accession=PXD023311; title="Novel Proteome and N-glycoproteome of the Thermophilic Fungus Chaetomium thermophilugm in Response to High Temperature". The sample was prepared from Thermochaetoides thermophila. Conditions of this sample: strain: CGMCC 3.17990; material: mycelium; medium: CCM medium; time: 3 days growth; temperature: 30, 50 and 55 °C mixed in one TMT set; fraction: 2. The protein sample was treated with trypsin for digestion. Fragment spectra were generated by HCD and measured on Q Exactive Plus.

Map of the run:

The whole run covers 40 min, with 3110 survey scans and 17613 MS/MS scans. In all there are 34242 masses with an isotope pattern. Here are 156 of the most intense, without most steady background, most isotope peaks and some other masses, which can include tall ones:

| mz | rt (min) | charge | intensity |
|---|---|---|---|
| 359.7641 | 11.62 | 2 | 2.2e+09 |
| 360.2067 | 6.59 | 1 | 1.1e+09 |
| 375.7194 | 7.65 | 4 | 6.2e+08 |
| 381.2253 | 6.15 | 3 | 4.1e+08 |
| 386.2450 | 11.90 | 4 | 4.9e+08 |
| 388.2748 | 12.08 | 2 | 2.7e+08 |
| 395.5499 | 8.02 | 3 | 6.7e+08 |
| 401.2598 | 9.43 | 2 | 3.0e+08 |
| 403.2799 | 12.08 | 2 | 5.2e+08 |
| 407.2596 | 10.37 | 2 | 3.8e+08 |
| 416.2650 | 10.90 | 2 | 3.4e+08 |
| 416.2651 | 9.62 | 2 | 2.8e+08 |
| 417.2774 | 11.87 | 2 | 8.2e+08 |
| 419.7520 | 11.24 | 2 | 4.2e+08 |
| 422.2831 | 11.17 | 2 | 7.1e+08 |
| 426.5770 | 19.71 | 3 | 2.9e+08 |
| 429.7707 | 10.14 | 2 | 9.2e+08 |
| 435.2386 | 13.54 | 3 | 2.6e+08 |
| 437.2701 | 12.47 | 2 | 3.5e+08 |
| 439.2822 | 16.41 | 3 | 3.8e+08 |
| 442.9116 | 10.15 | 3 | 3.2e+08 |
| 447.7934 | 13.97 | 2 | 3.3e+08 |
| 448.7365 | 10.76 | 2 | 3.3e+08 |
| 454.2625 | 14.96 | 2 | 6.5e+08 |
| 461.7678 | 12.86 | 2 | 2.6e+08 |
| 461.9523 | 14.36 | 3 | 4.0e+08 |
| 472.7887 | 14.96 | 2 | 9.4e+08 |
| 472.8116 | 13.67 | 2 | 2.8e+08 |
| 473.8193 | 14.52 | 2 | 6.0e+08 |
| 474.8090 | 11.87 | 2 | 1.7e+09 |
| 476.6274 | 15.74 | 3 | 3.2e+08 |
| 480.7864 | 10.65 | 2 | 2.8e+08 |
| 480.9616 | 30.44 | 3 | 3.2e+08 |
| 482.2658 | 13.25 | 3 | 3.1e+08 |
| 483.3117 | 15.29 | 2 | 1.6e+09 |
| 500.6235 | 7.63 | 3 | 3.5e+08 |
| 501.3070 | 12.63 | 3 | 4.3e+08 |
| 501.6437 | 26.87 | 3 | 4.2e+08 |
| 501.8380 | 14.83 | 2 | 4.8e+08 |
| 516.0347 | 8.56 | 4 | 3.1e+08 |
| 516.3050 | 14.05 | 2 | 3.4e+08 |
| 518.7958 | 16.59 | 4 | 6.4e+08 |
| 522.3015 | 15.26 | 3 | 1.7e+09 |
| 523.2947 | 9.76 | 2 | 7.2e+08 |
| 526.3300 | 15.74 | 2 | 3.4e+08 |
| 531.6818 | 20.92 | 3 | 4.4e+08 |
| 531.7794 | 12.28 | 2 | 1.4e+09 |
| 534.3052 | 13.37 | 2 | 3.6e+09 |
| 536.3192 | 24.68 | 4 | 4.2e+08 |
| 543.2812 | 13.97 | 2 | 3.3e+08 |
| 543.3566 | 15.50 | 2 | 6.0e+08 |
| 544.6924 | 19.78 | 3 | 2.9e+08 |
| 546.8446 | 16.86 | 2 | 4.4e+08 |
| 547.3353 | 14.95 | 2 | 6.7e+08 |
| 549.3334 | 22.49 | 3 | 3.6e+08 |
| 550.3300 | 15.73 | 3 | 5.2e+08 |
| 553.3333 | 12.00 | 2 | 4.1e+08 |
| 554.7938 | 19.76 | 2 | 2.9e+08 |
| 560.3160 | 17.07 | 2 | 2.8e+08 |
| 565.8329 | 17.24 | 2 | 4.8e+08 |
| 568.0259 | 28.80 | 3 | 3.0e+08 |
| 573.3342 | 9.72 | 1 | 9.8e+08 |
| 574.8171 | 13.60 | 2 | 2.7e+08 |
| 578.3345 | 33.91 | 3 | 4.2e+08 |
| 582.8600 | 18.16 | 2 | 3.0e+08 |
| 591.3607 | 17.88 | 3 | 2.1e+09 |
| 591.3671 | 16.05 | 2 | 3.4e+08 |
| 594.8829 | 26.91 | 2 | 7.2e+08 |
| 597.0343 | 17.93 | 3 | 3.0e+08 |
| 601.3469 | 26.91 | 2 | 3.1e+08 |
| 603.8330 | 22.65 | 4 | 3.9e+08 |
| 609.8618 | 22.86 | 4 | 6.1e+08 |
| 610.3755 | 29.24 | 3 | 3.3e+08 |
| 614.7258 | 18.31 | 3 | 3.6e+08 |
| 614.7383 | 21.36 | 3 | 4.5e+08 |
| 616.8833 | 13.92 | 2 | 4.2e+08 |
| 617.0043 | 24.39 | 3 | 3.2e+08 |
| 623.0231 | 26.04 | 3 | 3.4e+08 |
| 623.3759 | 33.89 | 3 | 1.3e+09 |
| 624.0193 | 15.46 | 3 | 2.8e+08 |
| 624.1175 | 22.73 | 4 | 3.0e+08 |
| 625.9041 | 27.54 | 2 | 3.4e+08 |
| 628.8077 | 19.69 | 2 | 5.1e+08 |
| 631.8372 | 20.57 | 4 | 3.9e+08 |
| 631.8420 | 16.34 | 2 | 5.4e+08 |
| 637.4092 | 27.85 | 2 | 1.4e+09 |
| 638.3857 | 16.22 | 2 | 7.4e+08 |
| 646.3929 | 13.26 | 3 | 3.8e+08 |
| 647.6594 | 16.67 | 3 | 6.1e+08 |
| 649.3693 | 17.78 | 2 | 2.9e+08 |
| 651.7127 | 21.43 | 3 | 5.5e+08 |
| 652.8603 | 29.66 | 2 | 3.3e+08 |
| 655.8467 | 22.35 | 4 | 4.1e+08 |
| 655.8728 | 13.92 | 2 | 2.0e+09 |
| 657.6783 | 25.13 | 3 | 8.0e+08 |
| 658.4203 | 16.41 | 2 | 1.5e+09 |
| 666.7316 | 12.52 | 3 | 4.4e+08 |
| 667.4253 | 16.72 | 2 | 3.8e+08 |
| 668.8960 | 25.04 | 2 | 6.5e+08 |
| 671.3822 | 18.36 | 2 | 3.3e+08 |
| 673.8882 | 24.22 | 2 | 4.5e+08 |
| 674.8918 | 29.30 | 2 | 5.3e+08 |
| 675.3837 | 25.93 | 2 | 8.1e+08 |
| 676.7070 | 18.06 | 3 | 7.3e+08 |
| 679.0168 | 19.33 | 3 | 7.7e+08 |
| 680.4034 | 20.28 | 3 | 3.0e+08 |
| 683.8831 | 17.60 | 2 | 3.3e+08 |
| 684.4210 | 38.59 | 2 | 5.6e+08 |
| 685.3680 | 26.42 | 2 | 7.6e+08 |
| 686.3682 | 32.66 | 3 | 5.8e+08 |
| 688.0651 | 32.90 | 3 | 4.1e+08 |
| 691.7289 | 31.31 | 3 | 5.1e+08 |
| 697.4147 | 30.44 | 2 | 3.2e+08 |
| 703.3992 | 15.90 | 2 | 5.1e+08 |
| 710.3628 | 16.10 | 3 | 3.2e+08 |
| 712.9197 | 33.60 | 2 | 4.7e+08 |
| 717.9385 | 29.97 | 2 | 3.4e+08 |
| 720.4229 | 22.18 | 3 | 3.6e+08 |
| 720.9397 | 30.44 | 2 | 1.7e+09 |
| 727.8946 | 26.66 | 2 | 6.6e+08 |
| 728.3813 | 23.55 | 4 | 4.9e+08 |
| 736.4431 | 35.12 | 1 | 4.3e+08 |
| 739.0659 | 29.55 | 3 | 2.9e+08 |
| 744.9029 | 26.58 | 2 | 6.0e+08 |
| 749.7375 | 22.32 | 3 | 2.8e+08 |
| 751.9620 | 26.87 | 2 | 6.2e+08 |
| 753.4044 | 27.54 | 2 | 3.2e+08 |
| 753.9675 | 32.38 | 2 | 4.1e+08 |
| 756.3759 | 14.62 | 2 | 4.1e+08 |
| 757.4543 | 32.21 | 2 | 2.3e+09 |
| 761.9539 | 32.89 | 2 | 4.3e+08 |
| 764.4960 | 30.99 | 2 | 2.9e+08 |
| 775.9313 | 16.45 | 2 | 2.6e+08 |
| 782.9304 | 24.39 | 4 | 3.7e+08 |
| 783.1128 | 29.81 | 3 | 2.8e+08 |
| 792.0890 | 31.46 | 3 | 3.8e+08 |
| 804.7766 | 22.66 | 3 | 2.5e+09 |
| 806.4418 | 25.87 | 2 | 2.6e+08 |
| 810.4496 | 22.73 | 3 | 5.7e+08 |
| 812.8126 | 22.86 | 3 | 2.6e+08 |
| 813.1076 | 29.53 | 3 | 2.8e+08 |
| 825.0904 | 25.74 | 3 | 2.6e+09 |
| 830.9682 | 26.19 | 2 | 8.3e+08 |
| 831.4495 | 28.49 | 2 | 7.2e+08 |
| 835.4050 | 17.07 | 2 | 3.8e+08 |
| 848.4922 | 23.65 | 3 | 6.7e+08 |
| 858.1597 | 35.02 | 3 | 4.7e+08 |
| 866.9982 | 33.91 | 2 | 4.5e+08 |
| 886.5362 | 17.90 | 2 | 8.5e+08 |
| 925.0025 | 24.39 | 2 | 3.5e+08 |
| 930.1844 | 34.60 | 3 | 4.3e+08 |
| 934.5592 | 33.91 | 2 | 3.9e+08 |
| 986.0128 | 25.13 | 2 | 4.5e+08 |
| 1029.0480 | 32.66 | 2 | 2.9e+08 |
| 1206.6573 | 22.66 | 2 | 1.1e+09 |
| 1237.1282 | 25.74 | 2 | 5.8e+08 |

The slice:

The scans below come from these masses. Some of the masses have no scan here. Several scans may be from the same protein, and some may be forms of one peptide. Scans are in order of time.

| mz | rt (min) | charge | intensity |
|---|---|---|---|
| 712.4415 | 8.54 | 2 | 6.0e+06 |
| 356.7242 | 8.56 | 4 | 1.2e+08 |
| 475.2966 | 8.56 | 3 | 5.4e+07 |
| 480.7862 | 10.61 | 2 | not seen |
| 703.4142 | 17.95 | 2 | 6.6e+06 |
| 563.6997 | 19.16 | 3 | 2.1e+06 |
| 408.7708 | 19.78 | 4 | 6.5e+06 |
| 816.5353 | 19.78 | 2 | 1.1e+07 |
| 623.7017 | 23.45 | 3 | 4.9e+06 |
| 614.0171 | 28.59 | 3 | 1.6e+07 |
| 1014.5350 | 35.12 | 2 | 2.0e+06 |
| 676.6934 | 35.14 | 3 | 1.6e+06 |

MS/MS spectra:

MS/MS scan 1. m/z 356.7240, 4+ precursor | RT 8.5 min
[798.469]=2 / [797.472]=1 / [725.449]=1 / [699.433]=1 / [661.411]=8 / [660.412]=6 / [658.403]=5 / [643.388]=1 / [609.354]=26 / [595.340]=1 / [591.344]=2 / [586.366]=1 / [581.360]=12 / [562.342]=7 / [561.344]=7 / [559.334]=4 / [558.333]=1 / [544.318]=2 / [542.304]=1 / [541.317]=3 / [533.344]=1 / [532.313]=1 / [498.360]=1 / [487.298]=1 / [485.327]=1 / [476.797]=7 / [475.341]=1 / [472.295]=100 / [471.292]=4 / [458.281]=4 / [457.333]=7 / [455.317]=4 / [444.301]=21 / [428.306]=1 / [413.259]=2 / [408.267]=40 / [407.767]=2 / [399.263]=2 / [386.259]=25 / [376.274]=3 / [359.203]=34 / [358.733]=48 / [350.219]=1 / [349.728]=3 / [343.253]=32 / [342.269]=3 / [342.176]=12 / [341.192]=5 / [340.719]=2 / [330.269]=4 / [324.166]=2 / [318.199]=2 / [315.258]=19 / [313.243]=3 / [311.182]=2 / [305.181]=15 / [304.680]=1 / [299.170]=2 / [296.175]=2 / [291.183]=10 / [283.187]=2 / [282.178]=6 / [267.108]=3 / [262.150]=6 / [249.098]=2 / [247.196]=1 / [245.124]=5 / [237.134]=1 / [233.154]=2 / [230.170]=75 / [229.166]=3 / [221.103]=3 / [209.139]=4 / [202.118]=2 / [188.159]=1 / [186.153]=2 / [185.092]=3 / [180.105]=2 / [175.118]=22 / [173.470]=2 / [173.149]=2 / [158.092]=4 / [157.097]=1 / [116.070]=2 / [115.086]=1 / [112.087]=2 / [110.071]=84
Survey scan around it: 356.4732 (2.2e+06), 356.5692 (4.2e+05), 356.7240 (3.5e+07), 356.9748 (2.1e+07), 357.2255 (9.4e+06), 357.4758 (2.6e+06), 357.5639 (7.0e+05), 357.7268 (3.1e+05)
Peptide call: (tmt)-IEHVK(tmt)PSR
Estimated probability: 0.99
Other contenders: -
Source protein: 60S ribosomal protein l21-like protein (CTHT_0011760, G0S0Z3, Chaetomium thermophilum)
Matched peaks: 175.118: y1 +R, 262.150: y2 +S, 359.203: y3 +P, 180.105: y3++, 358.733: y4++ +K(tmt), 408.267: y5++ +V, 476.797: y6++ +H, 318.199: y6+++, 541.317: y7++ +E, 343.253: b1 +(tmt)-I, 472.295: b2 +E, 609.354: b3 +H, 305.181: b3++, 533.344: b5++ +VK(tmt), 158.092: y1-NH3, 245.124: y2-NH3, 341.192: y3-H2O, 342.176: y3-NH3, 699.433: y4-NH3, 349.728: y4-H2O++, 350.219: y4-NH3++, 399.263: y5-H2O++, 532.313: y7-H2O++, 591.344: b3-H2O, 296.175: b3-H2O++, 315.258: a1, 444.301: a2, 581.360: a3, 157.097: internal PS-CO, 185.092: internal PS, 209.139: internal HV-CO, 237.134: internal HV, 249.098: internal EH-H2O, 267.108: internal EH, 455.317: internal K(tmt)P, 457.333: internal VK(tmt), 110.071: imm. H, 112.087: imm. R-NH3, 230.170: tag ion

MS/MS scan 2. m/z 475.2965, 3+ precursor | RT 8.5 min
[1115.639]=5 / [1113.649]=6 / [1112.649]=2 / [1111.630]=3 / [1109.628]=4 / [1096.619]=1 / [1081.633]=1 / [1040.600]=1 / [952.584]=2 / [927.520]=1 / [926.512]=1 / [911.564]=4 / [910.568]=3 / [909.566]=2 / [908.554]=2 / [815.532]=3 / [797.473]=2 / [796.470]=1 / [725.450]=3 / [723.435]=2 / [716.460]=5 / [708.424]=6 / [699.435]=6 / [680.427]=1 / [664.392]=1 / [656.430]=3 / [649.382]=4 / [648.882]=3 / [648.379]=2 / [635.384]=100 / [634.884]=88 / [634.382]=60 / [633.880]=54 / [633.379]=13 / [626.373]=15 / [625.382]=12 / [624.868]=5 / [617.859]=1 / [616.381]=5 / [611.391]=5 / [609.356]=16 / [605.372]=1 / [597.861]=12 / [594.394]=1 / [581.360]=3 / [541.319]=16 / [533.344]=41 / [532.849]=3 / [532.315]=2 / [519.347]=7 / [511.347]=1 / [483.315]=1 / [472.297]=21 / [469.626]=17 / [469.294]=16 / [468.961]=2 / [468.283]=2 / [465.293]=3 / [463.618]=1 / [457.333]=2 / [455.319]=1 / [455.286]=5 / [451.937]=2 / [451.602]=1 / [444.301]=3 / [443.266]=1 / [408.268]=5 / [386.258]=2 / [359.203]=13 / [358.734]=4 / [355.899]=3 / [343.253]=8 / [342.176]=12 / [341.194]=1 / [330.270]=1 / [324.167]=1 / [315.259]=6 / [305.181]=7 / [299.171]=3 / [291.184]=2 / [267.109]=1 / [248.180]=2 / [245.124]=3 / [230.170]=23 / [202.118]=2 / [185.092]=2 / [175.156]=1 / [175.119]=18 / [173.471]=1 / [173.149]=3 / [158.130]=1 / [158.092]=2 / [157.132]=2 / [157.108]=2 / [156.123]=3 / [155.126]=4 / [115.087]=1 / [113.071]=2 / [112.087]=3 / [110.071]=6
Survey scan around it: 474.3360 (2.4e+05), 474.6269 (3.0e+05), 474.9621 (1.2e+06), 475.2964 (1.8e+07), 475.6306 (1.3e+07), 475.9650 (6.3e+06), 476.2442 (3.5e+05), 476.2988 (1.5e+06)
Same neutral mass as scan 1, in a different charge state and at about the same time. Recurring here: that scan's b3, b3++, b5++, y1, y3, y4++, y5++ and y7++.
Peptide call: (tmt)-IEHVK(tmt)PSR
Estimated probability: 0.99
Other contenders: -
Source protein: 60S ribosomal protein l21-like protein (CTHT_0011760, G0S0Z3, Chaetomium thermophilum)
Matched peaks: 175.119: y1 +R, 359.203: y3 +PS, 716.460: y4 +K(tmt), 358.734: y4++, 815.532: y5 +V, 408.268: y5++, 952.584: y6 +H, 1081.633: y7 +E, 541.319: y7++, 343.253: b1 +(tmt)-I, 472.297: b2 +E, 609.356: b3 +H, 305.181: b3++, 708.424: b4 +V, 533.344: b5++ +K(tmt), 625.382: b7++ +PS, 157.108: y1-H2O, 158.092: y1-NH3, 245.124: y2-NH3, 341.194: y3-H2O, 342.176: y3-NH3, 699.435: y4-NH3, 468.283: y6-NH3++, 532.315: y7-H2O++, 616.381: b7-H2O++, 315.259: a1, 444.301: a2, 581.360: a3, 680.427: a4, 469.294: precursor-H2O+++, 469.626: precursor-NH3+++, 594.394: internal HVK(tmt), 723.435: internal EHVK(tmt), 110.071: imm. H, 112.087: imm. R-NH3, 230.170: tag ion

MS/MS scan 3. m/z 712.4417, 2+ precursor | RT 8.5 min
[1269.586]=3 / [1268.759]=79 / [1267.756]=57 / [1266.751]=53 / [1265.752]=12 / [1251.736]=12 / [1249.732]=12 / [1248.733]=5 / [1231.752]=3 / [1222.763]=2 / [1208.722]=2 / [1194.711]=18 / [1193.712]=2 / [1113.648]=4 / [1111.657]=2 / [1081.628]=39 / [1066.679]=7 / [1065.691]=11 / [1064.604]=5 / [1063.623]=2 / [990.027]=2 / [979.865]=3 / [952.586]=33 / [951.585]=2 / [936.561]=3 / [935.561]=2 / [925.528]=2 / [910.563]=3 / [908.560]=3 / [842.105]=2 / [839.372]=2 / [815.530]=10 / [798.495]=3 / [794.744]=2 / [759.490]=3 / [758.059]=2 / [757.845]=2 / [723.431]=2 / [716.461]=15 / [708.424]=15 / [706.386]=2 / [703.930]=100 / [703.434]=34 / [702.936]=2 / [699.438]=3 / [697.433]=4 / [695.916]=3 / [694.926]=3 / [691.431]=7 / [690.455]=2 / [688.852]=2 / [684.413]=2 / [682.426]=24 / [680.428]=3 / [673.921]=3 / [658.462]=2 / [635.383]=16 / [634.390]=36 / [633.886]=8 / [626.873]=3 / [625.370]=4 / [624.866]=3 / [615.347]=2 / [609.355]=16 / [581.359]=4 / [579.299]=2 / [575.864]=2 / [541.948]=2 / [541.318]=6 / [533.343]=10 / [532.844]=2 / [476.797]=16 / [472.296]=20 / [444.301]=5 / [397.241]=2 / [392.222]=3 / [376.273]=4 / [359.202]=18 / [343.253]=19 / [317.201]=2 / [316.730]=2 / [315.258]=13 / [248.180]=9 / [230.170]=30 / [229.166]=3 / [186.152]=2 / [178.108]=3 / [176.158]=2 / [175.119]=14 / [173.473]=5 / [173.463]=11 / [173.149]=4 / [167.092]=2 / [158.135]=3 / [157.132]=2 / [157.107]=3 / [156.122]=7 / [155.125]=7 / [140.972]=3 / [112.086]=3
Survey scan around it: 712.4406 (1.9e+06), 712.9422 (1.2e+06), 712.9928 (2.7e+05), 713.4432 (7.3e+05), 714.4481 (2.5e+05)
Same neutral mass as scan 2, at another charge and at about the same time. Recurring here: scan 2's b5++, y1, y3, y4, y5, y6, y7 and y7++.
Peptide call: (tmt)-IEHVK(tmt)PSR
Estimated probability: 0.99
Other contenders: -
Source protein: 60S ribosomal protein l21-like protein (CTHT_0011760, G0S0Z3, Chaetomium thermophilum)
Matched peaks: 175.119: y1 +R, 359.202: y3 +PS, 716.461: y4 +K(tmt), 815.530: y5 +V, 952.586: y6 +H, 476.797: y6++, 1081.628: y7 +E, 541.318: y7++, 343.253: b1 +(tmt)-I, 472.296: b2 +E, 609.355: b3 +H, 708.424: b4 +V, 533.343: b5++ +K(tmt), 157.107: y1-H2O, 699.438: y4-NH3, 798.495: y5-NH3, 935.561: y6-NH3, 1063.623: y7-H2O, 1064.604: y7-NH3, 1231.752: b7-H2O, 315.258: a1, 444.301: a2, 581.359: a3, 680.428: a4, 703.434: precursor-H2O++, 703.930: precursor-NH3++, 723.431: internal EHVK(tmt), 112.086: imm. R-NH3, 230.170: tag ion

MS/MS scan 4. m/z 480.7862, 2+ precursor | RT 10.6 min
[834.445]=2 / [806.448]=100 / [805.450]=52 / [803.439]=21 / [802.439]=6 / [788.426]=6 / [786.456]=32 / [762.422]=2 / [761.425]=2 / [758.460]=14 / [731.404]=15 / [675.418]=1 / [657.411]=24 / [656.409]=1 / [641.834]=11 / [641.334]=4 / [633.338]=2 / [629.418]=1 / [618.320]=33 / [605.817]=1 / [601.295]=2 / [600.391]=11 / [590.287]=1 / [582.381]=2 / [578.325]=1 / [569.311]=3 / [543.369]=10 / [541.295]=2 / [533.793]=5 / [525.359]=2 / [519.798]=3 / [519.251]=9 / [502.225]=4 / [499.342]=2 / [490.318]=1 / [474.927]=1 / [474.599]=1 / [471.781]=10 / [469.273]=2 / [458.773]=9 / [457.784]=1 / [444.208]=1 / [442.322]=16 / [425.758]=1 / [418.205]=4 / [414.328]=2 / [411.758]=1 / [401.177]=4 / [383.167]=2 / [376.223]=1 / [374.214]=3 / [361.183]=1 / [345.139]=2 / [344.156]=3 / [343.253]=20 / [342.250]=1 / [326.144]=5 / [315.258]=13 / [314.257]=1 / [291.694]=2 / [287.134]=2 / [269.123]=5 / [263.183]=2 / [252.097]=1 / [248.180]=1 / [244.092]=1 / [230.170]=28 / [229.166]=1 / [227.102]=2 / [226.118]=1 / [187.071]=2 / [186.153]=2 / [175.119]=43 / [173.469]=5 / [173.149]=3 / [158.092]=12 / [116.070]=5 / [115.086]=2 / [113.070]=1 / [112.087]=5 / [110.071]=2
Peptide call: (tmt)-IVTGGER
Estimated probability: 0.99
Other contenders: -
Source protein: aldehyde dehydrogenase (NAD(+)) (CTHT_0006570, G0RYG1, Chaetomium thermophilum)
Matched peaks: 175.119: y1 +R, 361.183: y3 +GE, 418.205: y4 +G, 519.251: y5 +T, 618.320: y6 +V, 343.253: b1 +(tmt)-I, 442.322: b2 +V, 543.369: b3 +T, 600.391: b4 +G, 657.411: b5 +G, 786.456: b6 +E, 158.092: y1-NH3, 287.134: y2-NH3, 344.156: y3-NH3, 401.177: y4-NH3, 502.225: y5-NH3, 601.295: y6-NH3, 525.359: b3-H2O, 582.381: b4-H2O, 315.258: a1, 414.328: a2, 629.418: a5, 758.460: a6, 471.781: precursor-H2O++, 187.071: internal GE, 244.092: internal GGE, 345.139: internal TGGE, 112.087: imm. R-NH3, 230.170: tag ion

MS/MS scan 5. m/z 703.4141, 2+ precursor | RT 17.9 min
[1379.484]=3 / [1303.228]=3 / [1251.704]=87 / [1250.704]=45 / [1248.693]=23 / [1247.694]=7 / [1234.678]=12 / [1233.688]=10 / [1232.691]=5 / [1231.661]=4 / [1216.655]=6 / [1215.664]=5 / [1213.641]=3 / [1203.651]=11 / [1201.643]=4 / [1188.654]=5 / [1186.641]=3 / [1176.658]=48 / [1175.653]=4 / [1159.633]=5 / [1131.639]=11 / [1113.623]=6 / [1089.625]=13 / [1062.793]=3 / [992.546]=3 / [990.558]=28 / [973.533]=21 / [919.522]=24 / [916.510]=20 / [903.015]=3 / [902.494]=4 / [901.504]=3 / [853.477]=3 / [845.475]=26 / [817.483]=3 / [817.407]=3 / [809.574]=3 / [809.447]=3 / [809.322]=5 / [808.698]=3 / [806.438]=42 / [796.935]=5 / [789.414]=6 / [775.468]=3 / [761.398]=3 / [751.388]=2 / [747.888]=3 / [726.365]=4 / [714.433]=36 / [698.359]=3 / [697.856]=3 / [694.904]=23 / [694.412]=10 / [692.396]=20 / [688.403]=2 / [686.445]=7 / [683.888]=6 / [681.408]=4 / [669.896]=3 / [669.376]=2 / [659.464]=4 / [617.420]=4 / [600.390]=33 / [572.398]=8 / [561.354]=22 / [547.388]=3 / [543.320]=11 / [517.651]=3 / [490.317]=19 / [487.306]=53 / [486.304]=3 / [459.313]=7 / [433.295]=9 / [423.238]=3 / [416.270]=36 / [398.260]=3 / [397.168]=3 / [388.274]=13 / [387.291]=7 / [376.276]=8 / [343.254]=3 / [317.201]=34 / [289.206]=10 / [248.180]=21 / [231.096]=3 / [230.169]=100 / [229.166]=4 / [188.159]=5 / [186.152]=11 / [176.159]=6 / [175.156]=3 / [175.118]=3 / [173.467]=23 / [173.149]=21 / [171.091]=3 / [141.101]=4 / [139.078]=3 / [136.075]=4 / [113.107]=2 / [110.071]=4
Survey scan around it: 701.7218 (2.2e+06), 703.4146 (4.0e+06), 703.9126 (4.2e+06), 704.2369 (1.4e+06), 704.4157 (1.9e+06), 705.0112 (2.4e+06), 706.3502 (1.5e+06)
Peptide call: no peptide assigned

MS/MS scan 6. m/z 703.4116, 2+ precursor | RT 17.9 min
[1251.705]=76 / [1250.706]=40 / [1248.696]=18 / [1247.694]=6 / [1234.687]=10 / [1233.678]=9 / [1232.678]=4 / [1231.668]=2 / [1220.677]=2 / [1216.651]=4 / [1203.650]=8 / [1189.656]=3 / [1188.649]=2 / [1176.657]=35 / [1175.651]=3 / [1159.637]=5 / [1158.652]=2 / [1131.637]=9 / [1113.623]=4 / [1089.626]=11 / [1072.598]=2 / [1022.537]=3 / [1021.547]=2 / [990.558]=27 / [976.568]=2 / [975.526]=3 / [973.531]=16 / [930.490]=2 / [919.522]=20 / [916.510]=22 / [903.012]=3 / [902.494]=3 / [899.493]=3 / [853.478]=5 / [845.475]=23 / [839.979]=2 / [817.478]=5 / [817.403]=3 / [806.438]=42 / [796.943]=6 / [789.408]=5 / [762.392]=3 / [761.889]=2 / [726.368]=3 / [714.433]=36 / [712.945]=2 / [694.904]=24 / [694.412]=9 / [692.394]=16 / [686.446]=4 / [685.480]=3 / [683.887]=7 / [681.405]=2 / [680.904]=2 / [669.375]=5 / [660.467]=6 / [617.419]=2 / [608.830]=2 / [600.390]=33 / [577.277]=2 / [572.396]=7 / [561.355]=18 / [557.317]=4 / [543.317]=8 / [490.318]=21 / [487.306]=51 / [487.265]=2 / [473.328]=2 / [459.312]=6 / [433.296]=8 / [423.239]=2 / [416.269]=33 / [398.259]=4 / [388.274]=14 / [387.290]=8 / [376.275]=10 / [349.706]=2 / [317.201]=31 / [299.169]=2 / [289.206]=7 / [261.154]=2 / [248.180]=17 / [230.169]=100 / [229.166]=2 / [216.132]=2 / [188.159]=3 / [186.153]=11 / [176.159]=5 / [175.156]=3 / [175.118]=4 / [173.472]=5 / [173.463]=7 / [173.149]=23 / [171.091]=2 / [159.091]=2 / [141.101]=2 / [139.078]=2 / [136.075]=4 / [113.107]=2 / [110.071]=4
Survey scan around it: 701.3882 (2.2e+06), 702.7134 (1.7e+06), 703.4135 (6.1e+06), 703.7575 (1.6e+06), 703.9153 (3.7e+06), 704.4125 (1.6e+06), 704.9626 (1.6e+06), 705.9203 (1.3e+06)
Peptide call: none found

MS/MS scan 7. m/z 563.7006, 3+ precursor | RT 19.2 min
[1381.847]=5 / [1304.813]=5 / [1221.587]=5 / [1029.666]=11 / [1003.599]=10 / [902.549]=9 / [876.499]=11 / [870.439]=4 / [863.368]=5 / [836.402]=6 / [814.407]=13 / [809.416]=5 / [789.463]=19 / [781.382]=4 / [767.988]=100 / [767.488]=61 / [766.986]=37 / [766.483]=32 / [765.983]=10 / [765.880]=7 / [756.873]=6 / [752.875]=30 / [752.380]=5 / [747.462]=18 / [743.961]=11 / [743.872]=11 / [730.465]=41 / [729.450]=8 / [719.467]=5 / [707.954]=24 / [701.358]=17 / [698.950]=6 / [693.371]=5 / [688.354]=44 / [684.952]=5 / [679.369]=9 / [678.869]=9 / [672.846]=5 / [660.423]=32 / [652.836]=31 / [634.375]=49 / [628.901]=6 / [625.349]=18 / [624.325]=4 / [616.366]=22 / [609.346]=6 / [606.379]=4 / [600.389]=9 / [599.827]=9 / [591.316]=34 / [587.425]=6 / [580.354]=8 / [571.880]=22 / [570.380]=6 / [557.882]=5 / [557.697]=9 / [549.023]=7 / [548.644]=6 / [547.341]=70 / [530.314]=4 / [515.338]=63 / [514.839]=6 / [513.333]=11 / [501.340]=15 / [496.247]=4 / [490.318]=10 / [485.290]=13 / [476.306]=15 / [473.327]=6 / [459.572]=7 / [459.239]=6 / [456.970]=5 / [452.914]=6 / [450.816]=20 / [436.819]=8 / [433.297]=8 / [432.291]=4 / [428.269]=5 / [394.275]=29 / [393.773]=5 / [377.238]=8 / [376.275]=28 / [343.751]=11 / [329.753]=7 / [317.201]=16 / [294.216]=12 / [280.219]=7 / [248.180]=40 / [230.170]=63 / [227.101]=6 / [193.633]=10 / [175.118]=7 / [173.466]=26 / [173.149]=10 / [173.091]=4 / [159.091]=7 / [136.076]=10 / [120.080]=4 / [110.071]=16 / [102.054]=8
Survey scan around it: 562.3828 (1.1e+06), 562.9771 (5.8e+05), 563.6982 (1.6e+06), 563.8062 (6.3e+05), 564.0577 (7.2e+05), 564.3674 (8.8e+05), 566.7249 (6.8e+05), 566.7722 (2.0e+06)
Peptide call: not identified

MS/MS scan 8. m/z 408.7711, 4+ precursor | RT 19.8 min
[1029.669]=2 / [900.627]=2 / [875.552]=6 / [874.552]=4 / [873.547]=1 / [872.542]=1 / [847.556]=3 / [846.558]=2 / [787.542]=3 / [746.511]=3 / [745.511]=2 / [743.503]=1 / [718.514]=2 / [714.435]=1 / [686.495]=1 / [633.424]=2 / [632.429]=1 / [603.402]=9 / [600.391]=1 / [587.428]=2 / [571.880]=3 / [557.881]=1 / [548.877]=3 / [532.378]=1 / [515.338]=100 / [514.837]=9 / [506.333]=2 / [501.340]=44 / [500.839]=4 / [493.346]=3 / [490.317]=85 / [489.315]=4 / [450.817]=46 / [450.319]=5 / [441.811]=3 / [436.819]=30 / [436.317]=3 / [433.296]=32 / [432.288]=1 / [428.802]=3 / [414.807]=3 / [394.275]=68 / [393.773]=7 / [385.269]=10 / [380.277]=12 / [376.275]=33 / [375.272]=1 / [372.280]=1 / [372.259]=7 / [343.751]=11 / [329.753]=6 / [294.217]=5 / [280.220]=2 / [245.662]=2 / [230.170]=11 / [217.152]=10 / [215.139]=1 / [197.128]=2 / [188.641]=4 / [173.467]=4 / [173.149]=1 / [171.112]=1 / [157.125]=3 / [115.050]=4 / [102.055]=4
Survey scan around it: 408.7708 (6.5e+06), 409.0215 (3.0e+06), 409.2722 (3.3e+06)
Peptide call: (tmt)-K(tmt)VTLELGGK(tmt)
Estimated probability: 0.99
Other contenders: -
Source protein: aldehyde dehydrogenase (NAD(+)) (CTHT_0006570, G0RYG1, Chaetomium thermophilum)
Matched peaks: 376.275: y1 +K(tmt), 188.641: y1++, 433.296: y2 +G, 217.152: y2++, 490.317: y3 +G, 245.662: y3++, 603.402: y4 +L, 587.428: b1 +(tmt)-K(tmt), 294.217: b1++, 686.495: b2 +V, 343.751: b2++, 787.542: b3 +T, 394.275: b3++, 900.627: b4 +L, 450.817: b4++, 1029.669: b5 +E, 515.338: b5++, 571.880: b6++ +L, 600.391: b7++ +G, 714.435: y5-H2O, 385.269: b3-H2O++, 441.811: b4-H2O++, 506.333: b5-H2O++, 115.050: internal GG, 171.112: internal LG, 197.128: internal TL-H2O, 215.139: internal TL, 102.055: imm. E, 230.170: tag ion

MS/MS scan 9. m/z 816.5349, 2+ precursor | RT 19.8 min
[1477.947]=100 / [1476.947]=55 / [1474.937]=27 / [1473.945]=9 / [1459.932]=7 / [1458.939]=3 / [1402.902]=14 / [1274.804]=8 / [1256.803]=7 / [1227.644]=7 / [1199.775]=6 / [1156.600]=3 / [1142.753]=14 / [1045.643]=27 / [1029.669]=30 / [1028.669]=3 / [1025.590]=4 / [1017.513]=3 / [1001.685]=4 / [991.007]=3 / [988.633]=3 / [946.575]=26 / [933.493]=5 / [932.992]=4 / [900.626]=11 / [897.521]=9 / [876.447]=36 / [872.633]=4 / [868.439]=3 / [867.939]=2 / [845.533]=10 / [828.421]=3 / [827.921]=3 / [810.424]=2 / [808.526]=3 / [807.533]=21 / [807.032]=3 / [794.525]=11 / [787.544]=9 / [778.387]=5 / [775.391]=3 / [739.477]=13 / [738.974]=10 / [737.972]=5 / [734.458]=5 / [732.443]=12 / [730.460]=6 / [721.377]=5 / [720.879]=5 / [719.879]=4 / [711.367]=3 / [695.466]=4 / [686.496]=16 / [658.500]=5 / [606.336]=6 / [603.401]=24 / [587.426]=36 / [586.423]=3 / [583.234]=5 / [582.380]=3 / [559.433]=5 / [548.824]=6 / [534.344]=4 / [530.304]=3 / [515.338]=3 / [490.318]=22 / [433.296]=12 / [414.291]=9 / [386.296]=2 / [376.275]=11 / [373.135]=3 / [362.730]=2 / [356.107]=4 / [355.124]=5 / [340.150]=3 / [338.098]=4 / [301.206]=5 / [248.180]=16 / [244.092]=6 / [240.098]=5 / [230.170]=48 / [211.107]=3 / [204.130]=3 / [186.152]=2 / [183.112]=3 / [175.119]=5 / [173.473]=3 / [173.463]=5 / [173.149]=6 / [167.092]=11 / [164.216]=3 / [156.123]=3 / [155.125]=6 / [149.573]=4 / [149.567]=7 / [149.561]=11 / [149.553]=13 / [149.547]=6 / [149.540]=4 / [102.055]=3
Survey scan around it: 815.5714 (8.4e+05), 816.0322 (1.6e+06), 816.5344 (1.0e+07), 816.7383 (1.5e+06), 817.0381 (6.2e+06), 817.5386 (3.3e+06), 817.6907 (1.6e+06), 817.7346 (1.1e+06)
Same neutral mass as scan 8, in a different charge state and at about the same time. Shared peaks include that scan's b3, b4, b5, b5++, y1, y2, y3 and y4.
Peptide call: (tmt)-K(tmt)VTLELGGK(tmt)
Estimated probability: 0.99
Other contenders: -
Source protein: aldehyde dehydrogenase (NAD(+)) (CTHT_0006570, G0RYG1, Chaetomium thermophilum)
Matched peaks: 376.275: y1 +K(tmt), 433.296: y2 +G, 490.318: y3 +G, 603.401: y4 +L, 732.443: y5 +E, 845.533: y6 +L, 946.575: y7 +T, 1045.643: y8 +V, 587.426: b1 +(tmt)-K(tmt), 686.496: b2 +V, 787.544: b3 +T, 900.626: b4 +L, 1029.669: b5 +E, 515.338: b5++, 1142.753: b6 +L, 1199.775: b7 +G, 1256.803: b8 +G, 559.433: a1, 658.500: a2, 872.633: a4, 807.533: precursor-H2O++, 102.055: imm. E, 230.170: tag ion

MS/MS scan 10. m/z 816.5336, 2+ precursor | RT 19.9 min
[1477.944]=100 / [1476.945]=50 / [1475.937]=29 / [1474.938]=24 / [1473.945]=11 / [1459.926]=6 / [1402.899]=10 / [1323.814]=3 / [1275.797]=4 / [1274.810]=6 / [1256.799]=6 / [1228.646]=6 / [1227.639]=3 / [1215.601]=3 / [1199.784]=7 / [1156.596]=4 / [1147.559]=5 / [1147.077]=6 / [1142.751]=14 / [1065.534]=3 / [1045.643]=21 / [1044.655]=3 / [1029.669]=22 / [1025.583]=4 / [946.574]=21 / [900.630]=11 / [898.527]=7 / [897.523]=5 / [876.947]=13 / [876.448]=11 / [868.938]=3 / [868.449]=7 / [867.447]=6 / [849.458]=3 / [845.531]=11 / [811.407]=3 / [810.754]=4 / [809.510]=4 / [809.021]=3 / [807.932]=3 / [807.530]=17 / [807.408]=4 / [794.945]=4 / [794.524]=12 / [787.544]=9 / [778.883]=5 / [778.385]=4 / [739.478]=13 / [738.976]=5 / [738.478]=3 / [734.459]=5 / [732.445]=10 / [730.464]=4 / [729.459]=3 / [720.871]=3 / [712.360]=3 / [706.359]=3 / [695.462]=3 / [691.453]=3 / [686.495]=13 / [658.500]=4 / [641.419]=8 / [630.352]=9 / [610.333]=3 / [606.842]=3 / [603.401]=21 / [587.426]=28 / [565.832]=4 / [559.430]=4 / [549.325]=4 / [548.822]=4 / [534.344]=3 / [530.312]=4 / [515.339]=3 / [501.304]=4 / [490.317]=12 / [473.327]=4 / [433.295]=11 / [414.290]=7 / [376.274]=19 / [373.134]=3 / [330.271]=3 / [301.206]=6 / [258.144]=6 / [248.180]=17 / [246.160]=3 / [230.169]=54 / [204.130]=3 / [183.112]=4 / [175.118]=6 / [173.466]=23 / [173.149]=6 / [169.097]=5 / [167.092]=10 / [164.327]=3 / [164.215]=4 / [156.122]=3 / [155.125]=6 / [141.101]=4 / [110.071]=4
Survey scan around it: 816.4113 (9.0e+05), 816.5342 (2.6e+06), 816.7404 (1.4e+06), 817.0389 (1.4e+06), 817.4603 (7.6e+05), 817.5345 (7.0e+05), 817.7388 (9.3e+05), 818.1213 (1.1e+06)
The same precursor as scan 9 and at about the same time. The peaks in common include that scan's y1, y2, y3, y4, y5, y6, y7 and y8.
Peptide call: (tmt)-K(tmt)VTLELGGK(tmt)
Estimated probability: 0.99
Other contenders: -
Source protein: aldehyde dehydrogenase (NAD(+)) (CTHT_0006570, G0RYG1, Chaetomium thermophilum)
Matched peaks: 376.274: y1 +K(tmt), 433.295: y2 +G, 490.317: y3 +G, 603.401: y4 +L, 732.445: y5 +E, 845.531: y6 +L, 946.574: y7 +T, 1045.643: y8 +V, 587.426: b1 +(tmt)-K(tmt), 686.495: b2 +V, 787.544: b3 +T, 900.630: b4 +L, 1029.669: b5 +E, 515.339: b5++, 1142.751: b6 +L, 1199.784: b7 +G, 1256.799: b8 +G, 559.430: a1, 658.500: a2, 807.530: precursor-H2O++, 230.169: tag ion

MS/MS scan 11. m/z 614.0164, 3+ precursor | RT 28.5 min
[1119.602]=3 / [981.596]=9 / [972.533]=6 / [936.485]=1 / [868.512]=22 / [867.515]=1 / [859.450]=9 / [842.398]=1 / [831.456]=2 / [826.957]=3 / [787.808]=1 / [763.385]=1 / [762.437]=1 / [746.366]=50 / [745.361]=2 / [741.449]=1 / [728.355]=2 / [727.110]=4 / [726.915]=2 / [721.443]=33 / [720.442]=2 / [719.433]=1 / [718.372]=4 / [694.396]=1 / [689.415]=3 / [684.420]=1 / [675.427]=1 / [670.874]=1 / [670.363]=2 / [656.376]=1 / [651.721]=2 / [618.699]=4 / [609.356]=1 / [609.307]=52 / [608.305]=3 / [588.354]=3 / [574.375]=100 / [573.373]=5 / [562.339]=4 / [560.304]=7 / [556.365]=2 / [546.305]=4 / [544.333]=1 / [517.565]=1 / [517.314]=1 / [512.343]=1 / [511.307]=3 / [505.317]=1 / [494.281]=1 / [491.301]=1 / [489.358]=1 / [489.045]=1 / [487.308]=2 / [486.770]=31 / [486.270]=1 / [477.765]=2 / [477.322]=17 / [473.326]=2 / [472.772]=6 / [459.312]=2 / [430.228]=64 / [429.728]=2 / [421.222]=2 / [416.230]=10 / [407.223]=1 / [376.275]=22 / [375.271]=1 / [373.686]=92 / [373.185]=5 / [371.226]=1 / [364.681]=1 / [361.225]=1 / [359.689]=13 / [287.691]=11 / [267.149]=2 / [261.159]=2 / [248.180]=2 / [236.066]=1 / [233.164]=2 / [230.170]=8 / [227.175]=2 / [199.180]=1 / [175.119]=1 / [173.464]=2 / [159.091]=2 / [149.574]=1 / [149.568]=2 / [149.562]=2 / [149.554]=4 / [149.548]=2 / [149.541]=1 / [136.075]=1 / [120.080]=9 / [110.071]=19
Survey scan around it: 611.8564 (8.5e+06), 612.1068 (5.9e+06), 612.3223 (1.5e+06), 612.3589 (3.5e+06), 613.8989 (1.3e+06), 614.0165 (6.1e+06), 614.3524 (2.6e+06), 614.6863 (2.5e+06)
Peptide call: (tmt)-TYDHLLFFPTK(tmt)
Estimated probability: 0.99
Other contenders: -
Source protein: Dolichyl-diphosphooligosaccharide--protein glycosyltransferase subunit WBP1 (CTHT_0008130, G0RZZ1, Chaetomium thermophilum)
Matched peaks: 376.275: y1 +K(tmt), 477.322: y2 +T, 574.375: y3 +P, 287.691: y3++, 721.443: y4 +F, 361.225: y4++, 868.512: y5 +F, 981.596: y6 +L, 491.301: y6++, 494.281: b2 +(tmt)-TY, 609.307: b3 +D, 746.366: b4 +H, 373.686: b4++, 859.450: b5 +L, 430.228: b5++, 972.533: b6 +L, 486.770: b6++, 1119.602: b7 +F, 560.304: b7++, 459.312: y2-H2O, 556.365: y3-H2O, 728.355: b4-H2O, 364.681: b4-H2O++, 421.222: b5-H2O++, 477.765: b6-H2O++, 718.372: a4, 831.456: a5, 199.180: internal LL-CO, 227.175: internal LL, 233.164: internal LF-CO, 261.159: internal LF, 110.071: imm. H, 120.080: imm. F, 136.075: imm. Y, 230.170: tag ion

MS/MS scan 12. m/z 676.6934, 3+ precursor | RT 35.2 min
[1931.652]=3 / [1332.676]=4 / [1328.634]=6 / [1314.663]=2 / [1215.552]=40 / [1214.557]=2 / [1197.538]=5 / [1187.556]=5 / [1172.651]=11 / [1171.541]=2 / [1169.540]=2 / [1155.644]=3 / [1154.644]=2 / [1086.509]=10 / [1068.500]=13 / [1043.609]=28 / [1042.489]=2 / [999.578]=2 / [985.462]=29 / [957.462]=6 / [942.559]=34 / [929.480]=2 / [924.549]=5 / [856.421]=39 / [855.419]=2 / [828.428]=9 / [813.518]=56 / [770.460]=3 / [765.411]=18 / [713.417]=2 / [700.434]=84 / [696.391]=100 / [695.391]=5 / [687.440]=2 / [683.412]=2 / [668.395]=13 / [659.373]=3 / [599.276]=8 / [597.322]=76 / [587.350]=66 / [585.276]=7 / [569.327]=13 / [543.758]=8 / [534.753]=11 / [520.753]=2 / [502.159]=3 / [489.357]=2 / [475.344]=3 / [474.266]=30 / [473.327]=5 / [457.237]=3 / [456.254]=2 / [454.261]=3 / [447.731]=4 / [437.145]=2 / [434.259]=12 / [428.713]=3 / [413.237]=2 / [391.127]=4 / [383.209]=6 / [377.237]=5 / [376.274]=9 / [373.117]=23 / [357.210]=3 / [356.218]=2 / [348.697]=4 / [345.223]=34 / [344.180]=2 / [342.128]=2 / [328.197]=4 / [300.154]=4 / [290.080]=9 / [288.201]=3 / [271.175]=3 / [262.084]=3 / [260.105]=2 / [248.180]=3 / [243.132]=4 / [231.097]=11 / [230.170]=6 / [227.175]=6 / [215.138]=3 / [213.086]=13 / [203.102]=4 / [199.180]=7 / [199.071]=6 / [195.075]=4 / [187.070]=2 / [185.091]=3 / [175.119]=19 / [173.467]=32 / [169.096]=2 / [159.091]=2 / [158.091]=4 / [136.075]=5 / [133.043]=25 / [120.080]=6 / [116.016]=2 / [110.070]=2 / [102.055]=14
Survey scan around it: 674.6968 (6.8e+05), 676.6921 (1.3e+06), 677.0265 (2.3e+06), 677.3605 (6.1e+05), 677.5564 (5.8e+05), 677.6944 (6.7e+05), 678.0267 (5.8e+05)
Peptide call: (tmt)-FGYVC(cam)ETEILIEGLR
Estimated probability: 0.99
Other contenders: -
Source protein: Aminotransferase-like protein (CTHT_0055130, G0SBX4, Chaetomium thermophilum)
Matched peaks: 175.119: y1 +R, 288.201: y2 +L, 345.223: y3 +G, 474.266: y4 +E, 587.350: y5 +I, 700.434: y6 +L, 813.518: y7 +I, 942.559: y8 +E, 1043.609: y9 +T, 1172.651: y10 +E, 1332.676: y11 +C(cam), 377.237: b1 +(tmt)-F, 434.259: b2 +G, 597.322: b3 +Y, 696.391: b4 +V, 856.421: b5 +C(cam), 985.462: b6 +E, 1086.509: b7 +T, 1215.552: b8 +E, 1328.634: b9 +I, 158.091: y1-NH3, 271.175: y2-NH3, 328.197: y3-NH3, 456.254: y4-H2O, 457.237: y4-NH3, 683.412: y6-NH3, 924.549: y8-H2O, 1154.644: y10-H2O, 1314.663: y11-H2O, 1068.500: b7-H2O, 1197.538: b8-H2O, 569.327: a3, 668.395: a4, 828.428: a5, 957.462: a6, 1187.556: a8, 187.070: internal EG, 199.180: internal IL-CO, 203.102: internal ET-CO, 213.086: internal ET-H2O, 215.138: internal EI-CO, 227.175: internal IL, 231.097: internal ET, 243.132: internal EI, 260.105: internal VC(cam), 262.084: internal C(cam)E-CO, 290.080: internal C(cam)E, 300.154: internal IEG, 344.180: internal TEI, 356.218: internal EIL, 373.117: internal C(cam)ET-H2O, 391.127: internal C(cam)ET, 413.237: internal LIEG, 102.055: imm. E, 120.080: imm. F, 133.043: imm. C(cam), 136.075: imm. Y, 230.170: tag ion, 1155.644: y10-H2O isotope

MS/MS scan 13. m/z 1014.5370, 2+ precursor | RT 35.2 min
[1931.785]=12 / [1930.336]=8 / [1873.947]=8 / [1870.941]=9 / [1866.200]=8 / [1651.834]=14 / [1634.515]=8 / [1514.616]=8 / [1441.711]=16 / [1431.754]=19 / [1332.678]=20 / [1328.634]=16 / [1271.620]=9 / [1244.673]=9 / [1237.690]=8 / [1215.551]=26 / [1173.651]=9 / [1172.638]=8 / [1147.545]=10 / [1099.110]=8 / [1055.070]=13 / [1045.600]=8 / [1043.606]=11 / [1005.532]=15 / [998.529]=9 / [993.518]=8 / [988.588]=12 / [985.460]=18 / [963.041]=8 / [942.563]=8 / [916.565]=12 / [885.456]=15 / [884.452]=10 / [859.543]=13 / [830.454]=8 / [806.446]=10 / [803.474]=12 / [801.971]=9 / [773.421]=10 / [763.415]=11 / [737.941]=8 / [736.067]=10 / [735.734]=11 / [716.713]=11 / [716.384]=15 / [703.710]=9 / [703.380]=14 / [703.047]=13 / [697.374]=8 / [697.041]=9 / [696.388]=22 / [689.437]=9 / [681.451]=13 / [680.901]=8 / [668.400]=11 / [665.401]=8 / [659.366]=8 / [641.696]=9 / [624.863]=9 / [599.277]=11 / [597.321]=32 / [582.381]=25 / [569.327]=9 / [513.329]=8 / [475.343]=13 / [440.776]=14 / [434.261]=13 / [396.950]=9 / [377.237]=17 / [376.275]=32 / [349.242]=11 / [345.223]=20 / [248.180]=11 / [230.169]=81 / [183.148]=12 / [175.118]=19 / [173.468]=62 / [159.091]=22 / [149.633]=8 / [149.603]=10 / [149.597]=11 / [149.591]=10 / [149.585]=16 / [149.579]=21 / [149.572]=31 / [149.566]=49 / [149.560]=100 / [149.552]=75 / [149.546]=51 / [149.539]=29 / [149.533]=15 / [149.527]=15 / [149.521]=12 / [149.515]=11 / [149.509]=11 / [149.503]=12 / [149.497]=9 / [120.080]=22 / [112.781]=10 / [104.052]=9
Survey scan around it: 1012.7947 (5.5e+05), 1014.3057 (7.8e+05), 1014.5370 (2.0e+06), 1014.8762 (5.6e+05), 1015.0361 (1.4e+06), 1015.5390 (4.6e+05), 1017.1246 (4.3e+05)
The same neutral mass as scan 12, in a different charge state and at about the same time. Shared peaks include that scan's b8, b9, y1, y3, y8, y9, y10 and y11.
Peptide call: (tmt)-FGYVC(cam)ETEILIEGLR
Estimated probability: 0.99
Other contenders: -
Source protein: Aminotransferase-like protein (CTHT_0055130, G0SBX4, Chaetomium thermophilum)
Matched peaks: 175.118: y1 +R, 345.223: y3 +GL, 942.563: y8, 1043.606: y9 +T, 1172.638: y10 +E, 1332.678: y11 +C(cam), 1431.754: y12 +V, 716.384: y12++, 1651.834: y14 +GY, 377.237: b1 +(tmt)-F, 434.261: b2 +G, 597.321: b3 +Y, 696.388: b4 +V, 985.460: b6 +C(cam)E, 1215.551: b8 +TE, 1328.634: b9 +I, 1441.711: b10 +L, 349.242: a1, 569.327: a3, 1005.532: precursor-H2O++, 120.080: imm. F, 230.169: tag ion, 1173.651: y10 isotope

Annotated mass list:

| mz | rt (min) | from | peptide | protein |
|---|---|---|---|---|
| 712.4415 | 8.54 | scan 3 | (tmt)-IEHVK(tmt)PSR | 60S ribosomal protein l21-like protein (G0S0Z3) |
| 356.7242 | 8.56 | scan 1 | (tmt)-IEHVK(tmt)PSR | 60S ribosomal protein l21-like protein (G0S0Z3) |
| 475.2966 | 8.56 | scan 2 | (tmt)-IEHVK(tmt)PSR | 60S ribosomal protein l21-like protein (G0S0Z3) |
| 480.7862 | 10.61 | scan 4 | (tmt)-IVTGGER | aldehyde dehydrogenase (NAD(+)) (G0RYG1) |
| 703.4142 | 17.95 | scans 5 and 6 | not assigned | - |
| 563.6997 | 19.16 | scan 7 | not assigned | - |
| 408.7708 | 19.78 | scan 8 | (tmt)-K(tmt)VTLELGGK(tmt) | aldehyde dehydrogenase (NAD(+)) (G0RYG1) |
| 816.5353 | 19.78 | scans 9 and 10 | (tmt)-K(tmt)VTLELGGK(tmt) | aldehyde dehydrogenase (NAD(+)) (G0RYG1) |
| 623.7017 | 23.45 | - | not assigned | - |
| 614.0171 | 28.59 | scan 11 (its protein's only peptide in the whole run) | (tmt)-TYDHLLFFPTK(tmt) | Dolichyl-diphosphooligosaccharide--protein glycosyltransferase subunit WBP1 (G0RZZ1) (rests on one peptide) |
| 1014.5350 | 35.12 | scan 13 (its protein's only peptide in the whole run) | (tmt)-FGYVC(cam)ETEILIEGLR | Aminotransferase-like protein (G0SBX4) (rests on one peptide) |
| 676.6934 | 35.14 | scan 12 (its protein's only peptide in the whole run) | (tmt)-FGYVC(cam)ETEILIEGLR | Aminotransferase-like protein (G0SBX4) (rests on one peptide) |

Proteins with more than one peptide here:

- Scans 4, 8, 9 and 10: 2 peptides of aldehyde dehydrogenase (NAD(+)) (CTHT_0006570, G0RYG1, Chaetomium thermophilum). These scans cover residues 354-362 and 457-463 of its 590 residues.